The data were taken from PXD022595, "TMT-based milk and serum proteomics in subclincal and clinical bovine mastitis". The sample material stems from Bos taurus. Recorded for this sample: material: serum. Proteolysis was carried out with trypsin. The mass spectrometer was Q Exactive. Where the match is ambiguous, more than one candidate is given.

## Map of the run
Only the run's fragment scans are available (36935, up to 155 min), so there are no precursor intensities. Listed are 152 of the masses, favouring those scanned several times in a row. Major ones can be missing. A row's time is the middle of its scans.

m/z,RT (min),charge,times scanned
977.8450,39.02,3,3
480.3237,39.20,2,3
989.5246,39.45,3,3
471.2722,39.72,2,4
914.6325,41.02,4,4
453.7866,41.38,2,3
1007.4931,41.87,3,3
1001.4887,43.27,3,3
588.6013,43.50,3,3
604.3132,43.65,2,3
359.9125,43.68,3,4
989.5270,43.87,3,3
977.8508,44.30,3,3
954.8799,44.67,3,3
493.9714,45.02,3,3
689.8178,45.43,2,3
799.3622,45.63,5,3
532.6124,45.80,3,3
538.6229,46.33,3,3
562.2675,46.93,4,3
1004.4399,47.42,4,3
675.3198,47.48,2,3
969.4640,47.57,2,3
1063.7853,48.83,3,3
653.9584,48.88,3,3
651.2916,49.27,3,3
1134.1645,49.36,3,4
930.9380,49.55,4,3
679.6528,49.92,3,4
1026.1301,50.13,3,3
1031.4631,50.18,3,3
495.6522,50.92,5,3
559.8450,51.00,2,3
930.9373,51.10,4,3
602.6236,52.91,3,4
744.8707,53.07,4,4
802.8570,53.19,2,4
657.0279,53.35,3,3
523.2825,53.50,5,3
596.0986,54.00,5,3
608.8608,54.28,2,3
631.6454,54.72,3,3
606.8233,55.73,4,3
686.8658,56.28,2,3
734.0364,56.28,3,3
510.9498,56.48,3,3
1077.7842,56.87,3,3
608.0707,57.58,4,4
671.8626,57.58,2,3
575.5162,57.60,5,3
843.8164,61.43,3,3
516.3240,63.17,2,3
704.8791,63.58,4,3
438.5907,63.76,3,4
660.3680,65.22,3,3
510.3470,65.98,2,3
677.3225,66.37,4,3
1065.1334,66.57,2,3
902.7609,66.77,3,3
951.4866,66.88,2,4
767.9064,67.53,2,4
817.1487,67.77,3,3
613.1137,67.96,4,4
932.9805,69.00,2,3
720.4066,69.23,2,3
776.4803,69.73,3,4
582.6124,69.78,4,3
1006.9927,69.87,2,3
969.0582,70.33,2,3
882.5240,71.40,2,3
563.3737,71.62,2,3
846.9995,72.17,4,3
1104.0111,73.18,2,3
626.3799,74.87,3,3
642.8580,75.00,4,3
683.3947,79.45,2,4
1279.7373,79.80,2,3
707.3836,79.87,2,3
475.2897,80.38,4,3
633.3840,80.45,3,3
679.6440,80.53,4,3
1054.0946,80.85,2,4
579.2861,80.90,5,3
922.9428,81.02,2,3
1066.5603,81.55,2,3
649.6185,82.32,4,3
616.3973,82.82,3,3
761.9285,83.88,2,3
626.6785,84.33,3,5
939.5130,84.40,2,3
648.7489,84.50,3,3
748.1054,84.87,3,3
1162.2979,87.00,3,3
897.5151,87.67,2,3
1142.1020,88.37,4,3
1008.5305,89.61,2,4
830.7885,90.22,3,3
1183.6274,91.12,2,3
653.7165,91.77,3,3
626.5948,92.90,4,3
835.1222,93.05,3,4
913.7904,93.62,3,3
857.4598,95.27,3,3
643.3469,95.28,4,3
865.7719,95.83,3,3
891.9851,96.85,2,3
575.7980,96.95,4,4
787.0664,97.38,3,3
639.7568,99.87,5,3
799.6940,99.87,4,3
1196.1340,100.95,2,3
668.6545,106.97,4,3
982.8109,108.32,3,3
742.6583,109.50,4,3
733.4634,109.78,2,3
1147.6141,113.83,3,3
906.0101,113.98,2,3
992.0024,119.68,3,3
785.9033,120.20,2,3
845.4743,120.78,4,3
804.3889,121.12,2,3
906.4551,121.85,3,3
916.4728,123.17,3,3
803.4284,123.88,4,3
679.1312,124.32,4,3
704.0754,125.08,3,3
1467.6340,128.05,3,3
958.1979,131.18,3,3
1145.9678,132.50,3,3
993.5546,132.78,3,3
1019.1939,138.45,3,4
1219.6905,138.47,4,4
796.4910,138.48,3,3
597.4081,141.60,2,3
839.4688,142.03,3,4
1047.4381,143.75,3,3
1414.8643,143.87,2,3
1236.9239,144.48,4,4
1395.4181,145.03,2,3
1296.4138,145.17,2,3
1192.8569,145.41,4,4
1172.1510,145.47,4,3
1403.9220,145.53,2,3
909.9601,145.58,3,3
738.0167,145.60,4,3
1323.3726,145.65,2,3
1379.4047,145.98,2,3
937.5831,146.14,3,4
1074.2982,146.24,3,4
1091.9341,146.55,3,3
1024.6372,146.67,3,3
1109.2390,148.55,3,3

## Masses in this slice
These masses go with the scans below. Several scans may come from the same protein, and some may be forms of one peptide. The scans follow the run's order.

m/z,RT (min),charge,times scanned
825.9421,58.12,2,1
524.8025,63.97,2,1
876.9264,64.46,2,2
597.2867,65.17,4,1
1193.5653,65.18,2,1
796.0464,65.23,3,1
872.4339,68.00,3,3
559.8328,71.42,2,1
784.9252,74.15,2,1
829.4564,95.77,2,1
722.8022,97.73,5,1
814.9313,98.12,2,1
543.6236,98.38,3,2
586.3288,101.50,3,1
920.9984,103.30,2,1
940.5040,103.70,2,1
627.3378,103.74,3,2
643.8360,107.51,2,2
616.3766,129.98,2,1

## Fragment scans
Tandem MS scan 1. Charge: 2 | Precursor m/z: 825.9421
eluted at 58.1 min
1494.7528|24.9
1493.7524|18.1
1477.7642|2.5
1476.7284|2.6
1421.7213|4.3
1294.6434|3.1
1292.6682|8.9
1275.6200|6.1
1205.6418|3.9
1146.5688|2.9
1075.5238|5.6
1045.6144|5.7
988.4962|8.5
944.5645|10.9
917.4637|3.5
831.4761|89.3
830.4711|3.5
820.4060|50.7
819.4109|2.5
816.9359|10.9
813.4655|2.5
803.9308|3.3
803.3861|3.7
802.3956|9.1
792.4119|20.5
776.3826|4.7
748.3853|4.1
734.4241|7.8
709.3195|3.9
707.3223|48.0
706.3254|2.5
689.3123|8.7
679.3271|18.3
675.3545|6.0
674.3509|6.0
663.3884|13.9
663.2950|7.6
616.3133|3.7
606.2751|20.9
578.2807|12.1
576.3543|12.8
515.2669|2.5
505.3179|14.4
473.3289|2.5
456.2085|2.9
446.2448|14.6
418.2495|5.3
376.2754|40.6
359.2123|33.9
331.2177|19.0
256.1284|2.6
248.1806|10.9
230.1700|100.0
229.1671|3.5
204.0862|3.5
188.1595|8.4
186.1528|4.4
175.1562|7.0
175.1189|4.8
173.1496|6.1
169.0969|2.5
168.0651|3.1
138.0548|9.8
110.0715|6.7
Call: [TMT6plex]-ESC[Carbamidomethyl]TLPASAEK[TMT6plex]
Confidence: high
Peak identities: y1 376.28 | y2 505.32 | y3 576.35 | y4 663.39 | y5 734.42 | y6 831.48 | y7 944.56 | y8 1045.61 | y9 1205.64 | y10 1292.67 | b1 359.21 | b2 446.24 | b3 606.28 | b4 707.32 | b5 820.41 | b6 917.46 | b7 988.50 | b8 1075.52 | b9 1146.57 | y6-H2O 813.47 | b4-H2O 689.31 | b5-H2O 802.40 | a1 331.22 | a2 418.25 | a3 578.28 | a4 679.33 | a5 792.41 | precursor-H2O^2 816.94 | int PA 169.10 | int PAS 256.13 | int PASAE 456.21 | cleaved tag 230.17

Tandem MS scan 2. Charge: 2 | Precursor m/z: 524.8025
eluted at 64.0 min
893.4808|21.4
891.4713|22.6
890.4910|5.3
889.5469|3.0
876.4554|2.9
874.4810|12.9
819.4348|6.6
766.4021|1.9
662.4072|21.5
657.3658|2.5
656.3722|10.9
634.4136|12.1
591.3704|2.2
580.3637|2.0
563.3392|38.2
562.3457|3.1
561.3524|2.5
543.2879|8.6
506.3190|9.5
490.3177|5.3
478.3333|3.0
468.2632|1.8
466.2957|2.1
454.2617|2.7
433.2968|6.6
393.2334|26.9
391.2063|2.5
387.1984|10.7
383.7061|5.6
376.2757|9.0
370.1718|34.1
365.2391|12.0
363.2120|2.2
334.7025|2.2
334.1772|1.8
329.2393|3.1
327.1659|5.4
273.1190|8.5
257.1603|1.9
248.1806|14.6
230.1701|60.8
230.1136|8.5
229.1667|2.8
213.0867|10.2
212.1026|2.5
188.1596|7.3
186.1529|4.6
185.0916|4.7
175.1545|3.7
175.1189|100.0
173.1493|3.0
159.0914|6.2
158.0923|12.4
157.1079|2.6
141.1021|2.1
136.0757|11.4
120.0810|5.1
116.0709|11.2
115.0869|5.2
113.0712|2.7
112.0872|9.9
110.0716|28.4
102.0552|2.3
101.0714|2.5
Call: [TMT6plex]-YIGVPDR
Confidence: fairly high
Peak identities: y1 175.12 | y3 387.20 | y5 543.29 | y6 656.37 | b1 393.23 | b2 506.32 | b3 563.34 | b4 662.41 | b6 874.48 | y1-H2O 157.11 | y1-NH3 158.09 | y2-NH3 273.12 | y3-NH3 370.17 | a1 365.24 | a4 634.41 | int PD-CO 185.09 | int PD 213.09 | imm(R-NH3) 112.09 | imm(Y) 136.08 | cleaved tag 230.17

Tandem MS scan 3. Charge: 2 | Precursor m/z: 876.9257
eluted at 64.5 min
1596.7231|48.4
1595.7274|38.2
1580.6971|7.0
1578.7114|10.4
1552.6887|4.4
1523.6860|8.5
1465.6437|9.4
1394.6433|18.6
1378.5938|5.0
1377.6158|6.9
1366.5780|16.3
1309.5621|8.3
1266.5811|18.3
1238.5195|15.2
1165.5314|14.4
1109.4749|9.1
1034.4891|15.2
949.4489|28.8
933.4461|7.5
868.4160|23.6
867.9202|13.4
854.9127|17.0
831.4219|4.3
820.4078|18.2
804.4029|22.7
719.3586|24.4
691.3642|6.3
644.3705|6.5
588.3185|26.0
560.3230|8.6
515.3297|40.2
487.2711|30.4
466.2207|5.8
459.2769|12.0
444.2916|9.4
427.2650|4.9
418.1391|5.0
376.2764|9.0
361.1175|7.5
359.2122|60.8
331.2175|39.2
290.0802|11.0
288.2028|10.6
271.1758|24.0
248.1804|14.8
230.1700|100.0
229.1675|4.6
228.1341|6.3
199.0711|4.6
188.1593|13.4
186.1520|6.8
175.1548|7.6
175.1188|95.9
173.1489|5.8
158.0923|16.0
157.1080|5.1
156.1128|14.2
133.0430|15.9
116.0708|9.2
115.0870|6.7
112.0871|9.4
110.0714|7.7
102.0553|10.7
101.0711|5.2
Call: [TMT6plex]-EQTMTEC[Carbamidomethyl]EAGVLR
Confidence: high
Peak identities: y1 175.12 | y2 288.20 | y4 444.29 | y5 515.33 | y6 644.37 | y7 804.40 | y8 933.45 | y9 1034.49 | y10 1165.53 | y11 1266.58 | y12 1394.64 | b1 359.21 | b2 487.27 | b3 588.32 | b4 719.36 | b5 820.41 | b6 949.45 | b7 1109.47 | b8 1238.52 | b9 1309.56 | b10 1366.58 | b11 1465.64 | y1-H2O 157.11 | y1-NH3 158.09 | y2-NH3 271.18 | y4-NH3 427.27 | y12-NH3 1377.62 | a1 331.22 | a2 459.28 | a3 560.32 | a4 691.36 | precursor-H2O^2 867.92 | precursor-NH3^2 868.42 | int AGV 228.13 | int EC[Carbamidomethyl] 290.08 | int C[Carbamidomethyl]EA 361.12 | int C[Carbamidomethyl]EAG 418.14 | imm(Q) 101.07 | imm(E) 102.06 | imm(R-NH3) 112.09 | imm(C(cam)) 133.04 | cleaved tag 230.17

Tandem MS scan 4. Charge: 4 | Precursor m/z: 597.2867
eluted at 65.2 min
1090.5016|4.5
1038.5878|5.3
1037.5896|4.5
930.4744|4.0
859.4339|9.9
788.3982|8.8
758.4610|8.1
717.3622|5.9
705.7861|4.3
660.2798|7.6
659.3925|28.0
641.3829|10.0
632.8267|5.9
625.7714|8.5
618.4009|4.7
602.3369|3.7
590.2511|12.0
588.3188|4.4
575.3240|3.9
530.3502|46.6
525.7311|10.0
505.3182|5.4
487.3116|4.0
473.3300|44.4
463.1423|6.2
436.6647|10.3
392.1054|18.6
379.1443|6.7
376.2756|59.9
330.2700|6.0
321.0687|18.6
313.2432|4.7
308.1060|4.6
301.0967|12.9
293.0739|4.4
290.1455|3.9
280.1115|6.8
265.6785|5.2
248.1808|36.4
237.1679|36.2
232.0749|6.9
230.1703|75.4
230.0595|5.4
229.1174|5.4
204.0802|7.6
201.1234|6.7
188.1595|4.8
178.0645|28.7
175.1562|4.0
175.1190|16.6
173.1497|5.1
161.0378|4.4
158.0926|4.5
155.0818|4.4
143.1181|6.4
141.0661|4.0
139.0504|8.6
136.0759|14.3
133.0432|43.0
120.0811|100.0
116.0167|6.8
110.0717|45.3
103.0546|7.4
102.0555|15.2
Call: C[Carbamidomethyl]C[Carbamidomethyl]AADDK[TMT6plex]EAC[Carbamidomethyl]FAVEGPK[TMT6plex]
Confidence: high
Peak identities: y1 376.28 | y2 473.33 | y2^2 237.17 | y3 530.35 | y3^2 265.68 | y4 659.39 | y5 758.46 | b2 321.07 | b3 392.11 | b4 463.14 | b7^2 525.73 | b8^2 590.25 | b9^2 625.77 | b10^2 705.79 | y4-H2O 641.38 | a1 133.04 | a2 293.07 | int GP 155.08 | int VE-CO 201.12 | int C[Carbamidomethyl]A-CO 204.08 | int VE 229.12 | int C[Carbamidomethyl]A 232.07 | int C[Carbamidomethyl]F-CO 280.11 | int C[Carbamidomethyl]F 308.11 | int AC[Carbamidomethyl]F 379.14 | int K[TMT6plex]E 487.31 | int DDK[TMT6plex] 588.32 | int DK[TMT6plex]E 602.34 | int DDK[TMT6plex]E 717.36 | imm(E) 102.06 | imm(F) 120.08 | cleaved tag 230.17

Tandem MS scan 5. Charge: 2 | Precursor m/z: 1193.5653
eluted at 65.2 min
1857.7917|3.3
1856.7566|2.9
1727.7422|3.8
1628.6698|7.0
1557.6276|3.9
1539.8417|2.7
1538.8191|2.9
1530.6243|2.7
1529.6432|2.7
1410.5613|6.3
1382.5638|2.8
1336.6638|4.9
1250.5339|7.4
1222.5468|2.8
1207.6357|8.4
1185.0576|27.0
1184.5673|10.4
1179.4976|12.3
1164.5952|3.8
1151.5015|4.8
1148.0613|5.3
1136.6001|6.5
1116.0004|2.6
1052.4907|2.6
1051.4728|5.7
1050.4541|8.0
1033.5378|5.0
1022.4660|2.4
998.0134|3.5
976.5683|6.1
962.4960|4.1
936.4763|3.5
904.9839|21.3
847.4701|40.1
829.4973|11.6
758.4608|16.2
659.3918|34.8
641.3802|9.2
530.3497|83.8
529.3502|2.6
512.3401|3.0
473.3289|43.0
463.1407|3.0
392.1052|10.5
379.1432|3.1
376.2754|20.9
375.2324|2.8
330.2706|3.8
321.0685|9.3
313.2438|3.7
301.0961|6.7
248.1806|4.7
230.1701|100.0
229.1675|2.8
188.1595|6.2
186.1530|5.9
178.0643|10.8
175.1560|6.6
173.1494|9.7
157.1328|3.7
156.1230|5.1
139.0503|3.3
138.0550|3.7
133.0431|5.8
The same neutral mass as scan 4, at another charge and at about the same time. Recurring here: scan 4's b2, b3, b4, y1, y2, y3, y4 and y5.
Call: C[Carbamidomethyl]C[Carbamidomethyl]AADDK[TMT6plex]EAC[Carbamidomethyl]FAVEGPK[TMT6plex]
Confidence: high
Peak identities: y1 376.28 | y2 473.33 | y3 530.35 | y4 659.39 | y5 758.46 | y6 829.50 | y7 976.57 | y8 1136.60 | y9 1207.64 | y11^2 847.47 | y12^2 904.98 | y13^2 962.50 | y14^2 998.01 | y15^2 1033.54 | b2 321.07 | b3 392.11 | b4 463.14 | b7 1050.45 | b8 1179.50 | b9 1250.53 | b10 1410.56 | b11 1557.63 | b12 1628.67 | b13 1727.74 | y3-H2O 512.34 | y4-H2O 641.38 | a1 133.04 | a7 1022.47 | a8 1151.50 | a9 1222.55 | a10 1382.56 | a11 1529.64 | precursor-H2O^2 1184.57 | precursor-NH3^2 1185.06 | int AC[Carbamidomethyl]F 379.14 | cleaved tag 230.17

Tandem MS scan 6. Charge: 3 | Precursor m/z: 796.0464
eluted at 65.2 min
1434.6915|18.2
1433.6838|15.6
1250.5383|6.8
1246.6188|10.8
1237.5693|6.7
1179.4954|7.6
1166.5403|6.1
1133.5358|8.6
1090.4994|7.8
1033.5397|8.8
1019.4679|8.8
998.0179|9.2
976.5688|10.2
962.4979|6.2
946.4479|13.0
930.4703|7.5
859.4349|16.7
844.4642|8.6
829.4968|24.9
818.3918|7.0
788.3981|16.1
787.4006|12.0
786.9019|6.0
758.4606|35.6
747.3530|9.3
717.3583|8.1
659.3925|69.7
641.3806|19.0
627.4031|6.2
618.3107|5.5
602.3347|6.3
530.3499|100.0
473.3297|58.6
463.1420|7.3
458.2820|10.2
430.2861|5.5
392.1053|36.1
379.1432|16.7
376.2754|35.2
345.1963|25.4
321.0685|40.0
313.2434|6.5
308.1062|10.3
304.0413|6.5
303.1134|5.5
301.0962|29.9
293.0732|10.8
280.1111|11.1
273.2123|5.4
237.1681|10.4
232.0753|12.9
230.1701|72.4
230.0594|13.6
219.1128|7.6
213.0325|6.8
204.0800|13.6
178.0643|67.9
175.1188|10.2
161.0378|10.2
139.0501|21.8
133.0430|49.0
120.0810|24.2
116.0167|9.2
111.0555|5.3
Same neutral mass as scan 4, at another charge and at about the same time. The peaks in common include scan 4's b3, b4, y1, y2, y2^2, y3, y4 and y5.
Call: C[Carbamidomethyl]C[Carbamidomethyl]AADDK[TMT6plex]EAC[Carbamidomethyl]FAVEGPK[TMT6plex]
Confidence: high
Peak identities: y1 376.28 | y2 473.33 | y2^2 237.17 | y3 530.35 | y4 659.39 | y5 758.46 | y6 829.50 | y7 976.57 | y13^2 962.50 | y14^2 998.02 | y15^2 1033.54 | b2 321.07 | b3 392.11 | b4 463.14 | b8 1179.50 | b9 1250.54 | y4-H2O 641.38 | a1 133.04 | a2 293.07 | int C[Carbamidomethyl]A-CO 204.08 | int FA 219.11 | int C[Carbamidomethyl]A 232.08 | int C[Carbamidomethyl]F-CO 280.11 | int C[Carbamidomethyl]AA 303.11 | int C[Carbamidomethyl]F 308.11 | int AC[Carbamidomethyl]F 379.14 | int DK[TMT6plex]E 602.33 | int DDK[TMT6plex]E 717.36 | imm(F) 120.08 | cleaved tag 230.17

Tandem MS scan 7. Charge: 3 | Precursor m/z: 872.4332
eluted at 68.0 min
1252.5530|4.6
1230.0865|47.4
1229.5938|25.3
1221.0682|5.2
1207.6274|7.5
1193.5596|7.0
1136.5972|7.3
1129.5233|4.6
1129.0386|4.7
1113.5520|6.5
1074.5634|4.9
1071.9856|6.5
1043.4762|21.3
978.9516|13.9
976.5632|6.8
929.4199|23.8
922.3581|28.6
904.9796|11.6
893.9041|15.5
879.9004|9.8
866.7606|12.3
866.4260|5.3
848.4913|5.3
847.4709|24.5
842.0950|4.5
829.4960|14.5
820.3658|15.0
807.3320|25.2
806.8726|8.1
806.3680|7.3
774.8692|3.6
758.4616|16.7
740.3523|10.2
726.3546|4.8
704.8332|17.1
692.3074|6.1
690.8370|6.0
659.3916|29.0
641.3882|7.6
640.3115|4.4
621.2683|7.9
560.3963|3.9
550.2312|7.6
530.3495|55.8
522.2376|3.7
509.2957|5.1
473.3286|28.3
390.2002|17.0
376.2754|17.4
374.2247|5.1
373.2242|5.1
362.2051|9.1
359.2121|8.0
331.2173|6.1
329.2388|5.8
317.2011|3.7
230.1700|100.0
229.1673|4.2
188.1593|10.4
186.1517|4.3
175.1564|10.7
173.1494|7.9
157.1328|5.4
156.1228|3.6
Compared with scan 4, this peptide measures about 229.16 Da heavier. Shared peaks include that scan's y1, y2, y3, y4 and y5. Moved by the same mass, divided by the ion's charge: that scan's b2 to 550.23, b3 to 621.27, b4 to 692.31, b7^2 to 640.31, b8^2 to 704.83.
Call: [TMT6plex]-C[Carbamidomethyl]C[Carbamidomethyl]AADDK[TMT6plex]EAC[Carbamidomethyl]FAVEGPK[TMT6plex]
Confidence: high
Peak identities: y1 376.28 | y2 473.33 | y3 530.35 | y4 659.39 | y5 758.46 | y6 829.50 | y7 976.56 | y8 1136.60 | y9 1207.63 | y11^2 847.47 | y12^2 904.98 | y16^2 1113.55 | b1 390.20 | b2 550.23 | b3 621.27 | b4 692.31 | b5 807.33 | b6 922.36 | b7^2 640.31 | b8^2 704.83 | b9^2 740.35 | b10^2 820.37 | b11^2 893.90 | b12^2 929.42 | b13^2 978.95 | b14^2 1043.48 | b15^2 1071.99 | a1 362.21 | a2 522.24 | precursor-H2O^3 866.43 | precursor-NH3^3 866.76 | cleaved tag 230.17

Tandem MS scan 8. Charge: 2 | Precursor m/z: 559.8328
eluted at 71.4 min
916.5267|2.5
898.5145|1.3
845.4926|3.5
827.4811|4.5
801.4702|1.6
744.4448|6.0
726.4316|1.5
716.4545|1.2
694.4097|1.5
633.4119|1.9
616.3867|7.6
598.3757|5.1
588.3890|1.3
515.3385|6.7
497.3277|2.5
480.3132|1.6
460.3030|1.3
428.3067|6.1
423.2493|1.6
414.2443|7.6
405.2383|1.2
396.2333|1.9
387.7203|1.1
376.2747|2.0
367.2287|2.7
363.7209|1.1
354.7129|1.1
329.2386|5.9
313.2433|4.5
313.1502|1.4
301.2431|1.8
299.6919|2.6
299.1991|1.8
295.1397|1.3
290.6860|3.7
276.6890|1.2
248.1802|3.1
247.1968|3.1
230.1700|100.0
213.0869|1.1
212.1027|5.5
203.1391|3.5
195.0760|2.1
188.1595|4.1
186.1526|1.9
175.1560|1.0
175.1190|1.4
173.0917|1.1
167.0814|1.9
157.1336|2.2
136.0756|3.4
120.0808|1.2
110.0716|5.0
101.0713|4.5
Call: [TMT6plex]-VVSTQTALA
Confidence: high
Peak identities: y2 203.14 | b1 329.24 | b2 428.31 | b3 515.34 | b4 616.39 | b5 744.44 | b6 845.49 | b7 916.53 | b3-H2O 497.33 | b4-H2O 598.38 | b5-H2O 726.43 | b6-H2O 827.48 | b7-H2O 898.51 | a1 301.24 | a4 588.39 | a5 716.45 | imm(Q) 101.07 | cleaved tag 230.17

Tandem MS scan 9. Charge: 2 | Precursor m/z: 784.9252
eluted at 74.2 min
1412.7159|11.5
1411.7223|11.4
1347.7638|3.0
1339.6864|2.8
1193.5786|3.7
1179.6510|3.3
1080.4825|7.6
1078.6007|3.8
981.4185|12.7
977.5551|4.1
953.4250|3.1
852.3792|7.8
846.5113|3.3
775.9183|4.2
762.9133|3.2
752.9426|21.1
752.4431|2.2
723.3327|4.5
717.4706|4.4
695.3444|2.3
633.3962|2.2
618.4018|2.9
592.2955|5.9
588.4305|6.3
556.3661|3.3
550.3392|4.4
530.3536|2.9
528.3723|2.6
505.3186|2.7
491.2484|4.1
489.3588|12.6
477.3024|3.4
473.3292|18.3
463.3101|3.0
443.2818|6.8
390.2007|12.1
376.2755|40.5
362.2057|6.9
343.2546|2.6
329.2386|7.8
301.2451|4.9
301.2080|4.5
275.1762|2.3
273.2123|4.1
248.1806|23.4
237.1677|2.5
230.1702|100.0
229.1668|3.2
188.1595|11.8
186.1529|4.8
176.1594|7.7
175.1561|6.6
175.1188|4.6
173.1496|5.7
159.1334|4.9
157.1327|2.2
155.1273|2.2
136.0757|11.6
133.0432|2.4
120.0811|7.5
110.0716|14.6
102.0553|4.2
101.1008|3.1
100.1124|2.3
Call: [TMT6plex]-C[Carbamidomethyl]TTMEEVLK[TMT6plex]
Confidence: high
Peak identities: y1 376.28 | y2 489.36 | y3 588.43 | y4 717.47 | y5 846.51 | y6 977.56 | y7 1078.60 | y8 1179.65 | b1 390.20 | b2 491.25 | b3 592.30 | b4 723.33 | b5 852.38 | b6 981.42 | b7 1080.48 | b8 1193.58 | a1 362.21 | a4 695.34 | a6 953.43 | precursor-H2O^2 775.92 | imm(E) 102.06 | imm(C(cam)) 133.04 | cleaved tag 230.17

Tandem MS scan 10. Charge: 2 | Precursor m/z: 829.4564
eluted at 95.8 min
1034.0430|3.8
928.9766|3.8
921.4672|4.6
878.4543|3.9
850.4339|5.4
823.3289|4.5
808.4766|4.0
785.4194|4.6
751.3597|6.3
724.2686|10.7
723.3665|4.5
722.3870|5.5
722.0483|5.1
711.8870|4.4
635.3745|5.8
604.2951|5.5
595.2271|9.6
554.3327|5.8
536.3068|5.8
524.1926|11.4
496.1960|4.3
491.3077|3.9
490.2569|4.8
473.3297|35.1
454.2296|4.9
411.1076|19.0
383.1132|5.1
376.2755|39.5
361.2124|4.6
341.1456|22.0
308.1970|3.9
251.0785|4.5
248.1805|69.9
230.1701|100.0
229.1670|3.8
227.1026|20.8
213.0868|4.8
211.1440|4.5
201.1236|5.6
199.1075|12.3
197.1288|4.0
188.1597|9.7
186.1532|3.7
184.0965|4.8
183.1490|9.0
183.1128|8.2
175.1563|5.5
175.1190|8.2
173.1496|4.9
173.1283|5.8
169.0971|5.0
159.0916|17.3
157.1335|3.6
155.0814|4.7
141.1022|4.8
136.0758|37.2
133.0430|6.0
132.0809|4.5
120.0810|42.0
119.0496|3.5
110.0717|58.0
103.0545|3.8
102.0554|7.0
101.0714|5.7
Call: [TMT6plex]-MENFVAFVDK[TMT6plex]
Confidence: fairly high
Peak identities: y1 376.28 | y2 491.31 | y5 808.48 | b1 361.21 | b2 490.26 | b3 604.30 | b4 751.36 | b5 850.43 | b6 921.47 | a4 723.37 | imm(E) 102.06 | imm(F) 120.08 | cleaved tag 230.17

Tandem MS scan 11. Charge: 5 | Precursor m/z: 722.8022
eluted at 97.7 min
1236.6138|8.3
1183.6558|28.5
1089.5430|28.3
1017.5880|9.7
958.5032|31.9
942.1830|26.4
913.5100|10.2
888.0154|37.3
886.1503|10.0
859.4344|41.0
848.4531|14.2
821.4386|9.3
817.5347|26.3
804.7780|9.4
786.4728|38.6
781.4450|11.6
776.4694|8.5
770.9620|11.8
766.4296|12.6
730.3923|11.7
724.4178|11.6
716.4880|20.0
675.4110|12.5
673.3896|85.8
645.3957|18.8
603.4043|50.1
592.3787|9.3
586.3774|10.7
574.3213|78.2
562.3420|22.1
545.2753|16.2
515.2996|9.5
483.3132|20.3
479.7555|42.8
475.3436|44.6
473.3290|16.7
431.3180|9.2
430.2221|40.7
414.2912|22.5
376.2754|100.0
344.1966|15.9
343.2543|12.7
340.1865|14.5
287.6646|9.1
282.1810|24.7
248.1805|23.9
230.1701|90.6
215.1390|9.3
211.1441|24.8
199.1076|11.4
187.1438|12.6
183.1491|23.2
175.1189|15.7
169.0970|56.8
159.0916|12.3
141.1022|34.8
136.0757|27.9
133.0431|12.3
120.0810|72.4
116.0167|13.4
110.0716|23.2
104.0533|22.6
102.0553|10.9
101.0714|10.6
Call: [TMT6plex]-IAC[Carbamidomethyl]VLPALMDGIQSHPHK[TMT6plex]PFYTIGEK[TMT6plex]
Confidence: high
Peak identities: y1 376.28 | y3 562.34 | y5 776.47 | y8 1183.66 | y9^2 770.96 | y11^2 888.02 | y16^3 766.43 | y17^3 804.78 | y18^3 848.45 | y19^3 886.15 | y21^3 942.18 | b1 343.25 | b2 414.29 | b3 574.32 | b4 673.39 | b5 786.47 | b16-NH3^2 958.50 | a4 645.40 | int PA-CO 141.10 | int PA 169.10 | int LP-CO 183.15 | int TI-CO 187.14 | int LP 211.14 | int TI 215.14 | int LPA 282.18 | int PHK[TMT6plex] 592.38 | imm(Q) 101.07 | imm(E) 102.06 | imm(M) 104.05 | imm(H) 110.07 | imm(F) 120.08 | imm(C(cam)) 133.04 | imm(Y) 136.08 | cleaved tag 230.17
Likely interfering peptide: [TMT6plex]-SPTSQEVMFLTIQVK[TMT6plex] (3+), giving y2 475.34 | b3 515.30 | y3 603.40 | y4 716.49 | b5 730.39 | y5 817.53 | b6 859.43 | b8 1089.54 | b9 1236.61

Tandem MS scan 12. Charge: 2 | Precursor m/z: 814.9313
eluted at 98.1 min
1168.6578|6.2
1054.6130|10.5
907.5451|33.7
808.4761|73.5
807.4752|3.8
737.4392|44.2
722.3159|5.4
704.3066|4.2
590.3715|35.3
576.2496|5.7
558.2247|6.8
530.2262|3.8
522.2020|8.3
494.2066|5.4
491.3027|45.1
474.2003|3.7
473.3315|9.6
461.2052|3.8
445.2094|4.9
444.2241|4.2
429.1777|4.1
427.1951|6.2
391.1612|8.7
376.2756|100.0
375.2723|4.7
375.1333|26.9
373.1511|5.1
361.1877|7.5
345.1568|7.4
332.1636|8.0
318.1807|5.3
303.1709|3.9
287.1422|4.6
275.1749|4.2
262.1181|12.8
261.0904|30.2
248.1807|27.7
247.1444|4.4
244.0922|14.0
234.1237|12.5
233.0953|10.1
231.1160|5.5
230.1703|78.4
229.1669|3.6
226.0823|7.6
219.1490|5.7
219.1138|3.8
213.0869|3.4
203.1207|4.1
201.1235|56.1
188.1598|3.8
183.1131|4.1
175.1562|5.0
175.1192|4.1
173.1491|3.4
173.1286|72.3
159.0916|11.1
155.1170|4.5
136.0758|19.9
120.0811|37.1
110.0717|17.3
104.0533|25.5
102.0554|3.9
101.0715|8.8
Compared with scan 10, this peptide measures about 29.05 Da lighter. The peaks in common include that scan's y1, y2 and y5. Moved by the same mass: that scan's b1 to 332.16 (b3 here), b2 to 461.21 (b4 here), b4 to 722.32 (b6 here).
Call: TVMENFVAFVDK[TMT6plex]
Confidence: high
Peak identities: y1 376.28 | y2 491.30 | y3 590.37 | y4 737.44 | y5 808.48 | y6 907.55 | y7 1054.61 | y8 1168.66 | b2 201.12 | b3 332.16 | b4 461.21 | b6 722.32 | b2-H2O 183.11 | b5-NH3 558.22 | b6-H2O 704.31 | a2 173.13 | int VM-CO 203.12 | int AF 219.11 | int FV-CO 219.15 | int EN-H2O 226.08 | int VM 231.12 | int ME-CO 233.10 | int NF-CO 234.12 | int EN 244.09 | int FV 247.14 | int ME 261.09 | int NF 262.12 | int FVA 318.18 | int NFV 361.19 | int ENF-H2O 373.15 | int MEN 375.13 | int ENF 391.16 | int VMEN 474.20 | int MENF 522.20 | imm(E) 102.06 | imm(M) 104.05 | imm(F) 120.08 | cleaved tag 230.17

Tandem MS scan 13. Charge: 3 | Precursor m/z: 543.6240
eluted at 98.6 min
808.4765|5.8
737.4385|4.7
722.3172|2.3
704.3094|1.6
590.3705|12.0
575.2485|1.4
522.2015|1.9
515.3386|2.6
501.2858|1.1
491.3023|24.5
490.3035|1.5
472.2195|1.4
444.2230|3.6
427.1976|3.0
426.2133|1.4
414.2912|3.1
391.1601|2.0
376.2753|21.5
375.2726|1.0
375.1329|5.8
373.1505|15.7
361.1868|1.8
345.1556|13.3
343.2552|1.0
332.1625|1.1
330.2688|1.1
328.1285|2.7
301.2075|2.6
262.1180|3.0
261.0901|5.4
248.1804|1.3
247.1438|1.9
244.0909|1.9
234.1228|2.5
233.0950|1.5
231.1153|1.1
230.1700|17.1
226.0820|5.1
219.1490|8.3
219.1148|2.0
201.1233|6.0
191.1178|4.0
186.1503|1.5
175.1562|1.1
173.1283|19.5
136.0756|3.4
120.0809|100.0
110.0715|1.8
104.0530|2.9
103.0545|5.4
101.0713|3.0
Same neutral mass as scan 12, at another charge. The peaks in common include that scan's b2, b3, b6, y1, y2, y3, y4 and y5.
Call: TVMENFVAFVDK[TMT6plex]
Confidence: high
Peak identities: y1 376.28 | y2 491.30 | y3 590.37 | y4 737.44 | y5 808.48 | b2 201.12 | b3 332.16 | b5 575.25 | b6 722.32 | b6-H2O 704.31 | a2 173.13 | int AF-CO 191.12 | int AF 219.11 | int FV-CO 219.15 | int EN-H2O 226.08 | int VM 231.12 | int ME-CO 233.10 | int NF-CO 234.12 | int EN 244.09 | int FV 247.14 | int ME 261.09 | int NF 262.12 | int NFV 361.19 | int ENF-H2O 373.15 | int MEN 375.13 | int ENF 391.16 | int MENF 522.20 | imm(M) 104.05 | imm(F) 120.08 | cleaved tag 230.17

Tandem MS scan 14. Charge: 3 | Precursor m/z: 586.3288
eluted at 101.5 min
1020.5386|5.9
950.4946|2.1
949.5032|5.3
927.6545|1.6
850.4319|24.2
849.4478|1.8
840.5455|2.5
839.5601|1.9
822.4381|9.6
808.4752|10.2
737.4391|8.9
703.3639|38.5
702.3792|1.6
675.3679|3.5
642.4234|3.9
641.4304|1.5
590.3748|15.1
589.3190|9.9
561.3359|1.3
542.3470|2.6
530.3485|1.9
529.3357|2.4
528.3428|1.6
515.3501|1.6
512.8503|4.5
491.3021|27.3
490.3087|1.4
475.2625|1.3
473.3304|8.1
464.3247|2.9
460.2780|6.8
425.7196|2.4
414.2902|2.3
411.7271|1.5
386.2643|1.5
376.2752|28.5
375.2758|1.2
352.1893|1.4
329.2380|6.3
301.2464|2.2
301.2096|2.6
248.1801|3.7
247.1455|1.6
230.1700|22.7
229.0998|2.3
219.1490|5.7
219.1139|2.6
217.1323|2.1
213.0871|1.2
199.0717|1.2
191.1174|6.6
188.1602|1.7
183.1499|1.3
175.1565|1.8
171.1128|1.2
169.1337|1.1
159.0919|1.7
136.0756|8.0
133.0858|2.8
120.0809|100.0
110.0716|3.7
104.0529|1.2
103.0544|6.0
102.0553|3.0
Against scan 10, the neutral mass is about 99.07 Da heavier. Shared peaks include scan 10's y1, y2 and y5. Shifted by that mass: scan 10's b1 to 460.28 (b2 here), b2 to 589.32 (b3 here), b3 to 703.36 (b4 here), b4 to 850.43 (b5 here), b5 to 949.50 (b6 here).
Call: [TMT6plex]-VMENFVAFVDK[TMT6plex]
Confidence: high
Peak identities: y1 376.28 | y2 491.30 | y3 590.37 | y4 737.44 | y5 808.48 | b1 329.24 | b2 460.28 | b3 589.32 | b4 703.36 | b5 850.43 | b6 949.50 | b7 1020.54 | a1 301.25 | a4 675.37 | a5 822.44 | int VA 171.11 | int AF-CO 191.12 | int AF 219.11 | int FV-CO 219.15 | int FV 247.15 | imm(E) 102.06 | imm(M) 104.05 | imm(F) 120.08 | cleaved tag 230.17

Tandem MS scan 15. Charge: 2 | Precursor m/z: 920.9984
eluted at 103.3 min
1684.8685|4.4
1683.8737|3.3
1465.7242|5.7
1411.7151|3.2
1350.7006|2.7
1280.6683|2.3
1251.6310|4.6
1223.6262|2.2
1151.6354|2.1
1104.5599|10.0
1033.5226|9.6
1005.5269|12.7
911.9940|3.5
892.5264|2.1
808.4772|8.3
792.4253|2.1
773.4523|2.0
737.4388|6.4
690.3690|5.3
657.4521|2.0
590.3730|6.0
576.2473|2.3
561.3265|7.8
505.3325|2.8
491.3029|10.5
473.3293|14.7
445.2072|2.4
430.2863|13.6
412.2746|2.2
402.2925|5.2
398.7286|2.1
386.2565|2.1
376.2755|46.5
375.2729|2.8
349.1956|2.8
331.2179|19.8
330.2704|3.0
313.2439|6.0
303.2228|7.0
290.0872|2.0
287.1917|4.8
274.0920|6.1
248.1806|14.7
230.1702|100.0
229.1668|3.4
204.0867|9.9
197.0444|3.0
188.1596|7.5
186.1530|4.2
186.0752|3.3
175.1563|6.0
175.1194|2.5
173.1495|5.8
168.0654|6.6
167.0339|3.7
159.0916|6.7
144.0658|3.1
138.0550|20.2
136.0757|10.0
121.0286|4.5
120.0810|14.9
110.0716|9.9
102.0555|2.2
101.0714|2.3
Compared with scan 13, this peptide measures about 212.13 Da heavier. Shared peaks include scan 13's y1, y2, y3, y4 and y5.
Call: [TMT6plex]-TVMEN[Ammonia-loss]FVAFVDK[TMT6plex]
Confidence: medium
Peak identities: y1 376.28 | y2 491.30 | y3 590.37 | y4 737.44 | y5 808.48 | y8 1151.64 | y9 1280.67 | y10 1411.72 | b1 331.22 | b2 430.29 | b3 561.33 | b4 690.37 | b7 1033.52 | b8 1104.56 | b9 1251.63 | b10 1350.70 | b11 1465.72 | b2-H2O 412.27 | a1 303.22 | a2 402.29 | a7 1005.53 | a9 1223.63 | precursor-H2O^2 911.99 | imm(E) 102.06 | imm(F) 120.08 | cleaved tag 230.17

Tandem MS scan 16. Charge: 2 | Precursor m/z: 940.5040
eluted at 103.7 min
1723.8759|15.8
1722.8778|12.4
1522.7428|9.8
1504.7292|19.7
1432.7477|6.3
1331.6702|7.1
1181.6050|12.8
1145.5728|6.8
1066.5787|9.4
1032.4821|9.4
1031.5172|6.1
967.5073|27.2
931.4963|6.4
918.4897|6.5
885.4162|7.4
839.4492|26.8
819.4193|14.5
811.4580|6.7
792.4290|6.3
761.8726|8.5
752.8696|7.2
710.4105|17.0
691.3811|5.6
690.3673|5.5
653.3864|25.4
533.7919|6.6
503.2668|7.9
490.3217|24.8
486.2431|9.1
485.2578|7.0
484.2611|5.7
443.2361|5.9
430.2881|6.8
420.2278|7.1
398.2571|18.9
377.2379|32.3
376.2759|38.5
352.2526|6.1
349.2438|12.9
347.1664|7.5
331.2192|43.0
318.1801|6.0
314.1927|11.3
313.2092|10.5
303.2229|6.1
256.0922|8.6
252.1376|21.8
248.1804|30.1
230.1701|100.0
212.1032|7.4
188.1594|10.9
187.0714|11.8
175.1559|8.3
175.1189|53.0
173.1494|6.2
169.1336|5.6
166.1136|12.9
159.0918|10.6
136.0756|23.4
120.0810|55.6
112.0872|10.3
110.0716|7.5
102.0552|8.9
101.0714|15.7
Call: [TMT6plex]-TVMENFVAFVDK[TMT6plex] plus a sodium ion in place of a proton (+21.982 Da), site not determined
Confidence: low
Peak identities: y1 376.28 | b1 331.22 | b2 430.29 | b4 690.37 | b11 1504.73 | a1 303.22 | precursor-H2O^2 931.50 | imm(E) 102.06 | imm(F) 120.08 | cleaved tag 230.17

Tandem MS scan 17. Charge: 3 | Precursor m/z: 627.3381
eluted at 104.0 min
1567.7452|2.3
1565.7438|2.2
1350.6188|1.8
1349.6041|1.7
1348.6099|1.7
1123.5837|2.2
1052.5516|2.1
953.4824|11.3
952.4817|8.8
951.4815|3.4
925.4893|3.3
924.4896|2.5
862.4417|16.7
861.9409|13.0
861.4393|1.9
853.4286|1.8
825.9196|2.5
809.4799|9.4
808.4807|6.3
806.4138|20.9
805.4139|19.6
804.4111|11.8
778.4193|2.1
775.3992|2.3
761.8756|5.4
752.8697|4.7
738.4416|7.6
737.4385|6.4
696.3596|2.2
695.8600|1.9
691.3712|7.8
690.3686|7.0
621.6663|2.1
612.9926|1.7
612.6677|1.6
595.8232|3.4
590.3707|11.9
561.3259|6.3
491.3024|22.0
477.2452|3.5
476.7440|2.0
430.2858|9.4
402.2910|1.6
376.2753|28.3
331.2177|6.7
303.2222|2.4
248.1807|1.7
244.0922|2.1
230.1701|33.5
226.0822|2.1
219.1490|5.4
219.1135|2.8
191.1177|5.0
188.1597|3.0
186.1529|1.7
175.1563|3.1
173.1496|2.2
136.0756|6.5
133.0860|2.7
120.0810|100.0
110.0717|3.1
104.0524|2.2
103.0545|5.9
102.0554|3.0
Call: no confident match

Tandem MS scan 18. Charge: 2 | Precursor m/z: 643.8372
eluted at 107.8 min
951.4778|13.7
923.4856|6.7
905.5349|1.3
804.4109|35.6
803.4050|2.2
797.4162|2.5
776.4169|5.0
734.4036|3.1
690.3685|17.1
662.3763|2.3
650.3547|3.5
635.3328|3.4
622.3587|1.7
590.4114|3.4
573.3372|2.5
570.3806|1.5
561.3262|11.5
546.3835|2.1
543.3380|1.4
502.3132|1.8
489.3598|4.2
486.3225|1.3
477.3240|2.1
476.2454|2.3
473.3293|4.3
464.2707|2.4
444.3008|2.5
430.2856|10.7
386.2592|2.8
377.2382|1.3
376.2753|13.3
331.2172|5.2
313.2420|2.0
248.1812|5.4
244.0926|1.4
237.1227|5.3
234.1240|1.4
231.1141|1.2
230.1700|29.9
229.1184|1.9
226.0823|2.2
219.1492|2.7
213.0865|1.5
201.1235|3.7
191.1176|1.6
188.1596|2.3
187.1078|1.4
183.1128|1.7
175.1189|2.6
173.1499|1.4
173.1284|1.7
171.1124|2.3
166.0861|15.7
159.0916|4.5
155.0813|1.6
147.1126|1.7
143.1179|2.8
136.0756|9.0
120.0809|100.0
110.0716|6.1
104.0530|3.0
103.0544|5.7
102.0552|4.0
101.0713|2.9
Call: [TMT6plex]-TVMENFVAF
Confidence: high
Peak identities: y1 166.09 | y2 237.12 | b1 331.22 | b2 430.29 | b3 561.33 | b4 690.37 | b5 804.41 | b6 951.48 | a4 662.38 | a5 776.42 | a6 923.49 | int VA-CO 143.12 | int VA 171.11 | int EN-H2O 226.08 | int VM 231.11 | int EN 244.09 | imm(E) 102.06 | imm(M) 104.05 | imm(F) 120.08 | cleaved tag 230.17

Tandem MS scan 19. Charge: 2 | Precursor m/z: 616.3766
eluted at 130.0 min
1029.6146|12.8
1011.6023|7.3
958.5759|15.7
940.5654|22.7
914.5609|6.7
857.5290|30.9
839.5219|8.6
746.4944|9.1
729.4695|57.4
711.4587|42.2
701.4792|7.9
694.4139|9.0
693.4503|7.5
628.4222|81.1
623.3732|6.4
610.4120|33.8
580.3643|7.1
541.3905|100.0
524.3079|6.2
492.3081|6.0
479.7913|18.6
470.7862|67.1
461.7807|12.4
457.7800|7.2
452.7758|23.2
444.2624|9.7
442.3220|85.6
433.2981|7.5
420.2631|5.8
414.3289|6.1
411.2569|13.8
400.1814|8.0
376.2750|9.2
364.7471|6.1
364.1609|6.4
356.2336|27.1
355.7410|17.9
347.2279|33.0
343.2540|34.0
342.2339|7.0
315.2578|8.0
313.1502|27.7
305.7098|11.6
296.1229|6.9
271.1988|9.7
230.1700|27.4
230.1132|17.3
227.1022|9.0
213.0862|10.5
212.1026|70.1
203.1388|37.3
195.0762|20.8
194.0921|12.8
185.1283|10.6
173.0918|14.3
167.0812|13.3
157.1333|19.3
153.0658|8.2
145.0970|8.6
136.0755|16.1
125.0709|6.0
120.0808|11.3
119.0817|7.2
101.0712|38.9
Against scan 8, this peptide measures about 113.09 Da heavier. The peaks in common include that scan's y2. Moved by the same mass: that scan's b1 to 442.32 (b2 here), b2 to 541.39 (b3 here), b3 to 628.42 (b4 here), b4 to 729.47 (b5 here), b5 to 857.53 (b6 here).
Call: [TMT6plex]-LVVSTQTALA
Confidence: high
Peak identities: y2 203.14 | b1 343.25 | b2 442.32 | b3 541.39 | b4 628.42 | b5 729.47 | b6 857.53 | b7 958.58 | b8 1029.61 | y2-H2O 185.13 | b4-H2O 610.41 | b5-H2O 711.46 | b6-H2O 839.52 | b7-H2O 940.57 | b8-H2O 1011.60 | a1 315.26 | a2 414.33 | a5 701.48 | int TA-CO 145.10 | int TA 173.09 | int TQ-H2O 212.10 | int TQ 230.11 | imm(Q) 101.07 | cleaved tag 230.17

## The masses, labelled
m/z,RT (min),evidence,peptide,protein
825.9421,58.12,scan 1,[TMT6plex]-ESC[Carbamidomethyl]TLPASAEK[TMT6plex],C7
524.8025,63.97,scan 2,[TMT6plex]-YIGVPDR,-
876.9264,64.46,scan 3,[TMT6plex]-EQTMTEC[Carbamidomethyl]EAGVLR,C7
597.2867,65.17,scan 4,C[Carbamidomethyl]C[Carbamidomethyl]AADDK[TMT6plex]EAC[Carbamidomethyl]FAVEGPK[TMT6plex],ALB
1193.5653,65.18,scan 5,C[Carbamidomethyl]C[Carbamidomethyl]AADDK[TMT6plex]EAC[Carbamidomethyl]FAVEGPK[TMT6plex],ALB
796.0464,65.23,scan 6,C[Carbamidomethyl]C[Carbamidomethyl]AADDK[TMT6plex]EAC[Carbamidomethyl]FAVEGPK[TMT6plex],ALB
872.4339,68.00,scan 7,[TMT6plex]-C[Carbamidomethyl]C[Carbamidomethyl]AADDK[TMT6plex]EAC[Carbamidomethyl]FAVEGPK[TMT6plex],ALB
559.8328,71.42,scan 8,[TMT6plex]-VVSTQTALA,ALB
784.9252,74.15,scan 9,[TMT6plex]-C[Carbamidomethyl]TTMEEVLK[TMT6plex],C7
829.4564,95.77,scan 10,[TMT6plex]-MENFVAFVDK[TMT6plex],ALB
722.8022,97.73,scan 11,[TMT6plex]-IAC[Carbamidomethyl]VLPALMDGIQSHPHK[TMT6plex]PFYTIGEK[TMT6plex],C7
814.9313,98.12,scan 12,TVMENFVAFVDK[TMT6plex],ALB
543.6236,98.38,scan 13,TVMENFVAFVDK[TMT6plex],ALB
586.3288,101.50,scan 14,[TMT6plex]-VMENFVAFVDK[TMT6plex],ALB
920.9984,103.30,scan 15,[TMT6plex]-TVMEN[Ammonia-loss]FVAFVDK[TMT6plex] (uncertain),"ALB, if the peptide is right"
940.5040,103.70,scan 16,[TMT6plex]-TVMENFVAFVDK[TMT6plex] with a sodium ion in place of a proton (+21.982 Da); the site is not settled (only a guess),"ALB, if the peptide is right"
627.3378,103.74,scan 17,unassigned,-
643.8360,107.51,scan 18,[TMT6plex]-TVMENFVAF,ALB
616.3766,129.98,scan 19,[TMT6plex]-LVVSTQTALA,ALB

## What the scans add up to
- Scans 1, 3, 9 and 11: 4 peptides of Complement component C7 (C7, Q29RQ1). These scans cover residues 353-361, 629-654, 761-771 and 812-824 of its 843 residues.
- Scans 4, 5, 6, 7, 8, 10, 12, 13, 14, 18 and 19: 7 peptides of Albumin (ALB, P02769). These scans cover residues 569-607 of its 607 residues. Scans 15 and 16 may belong here too.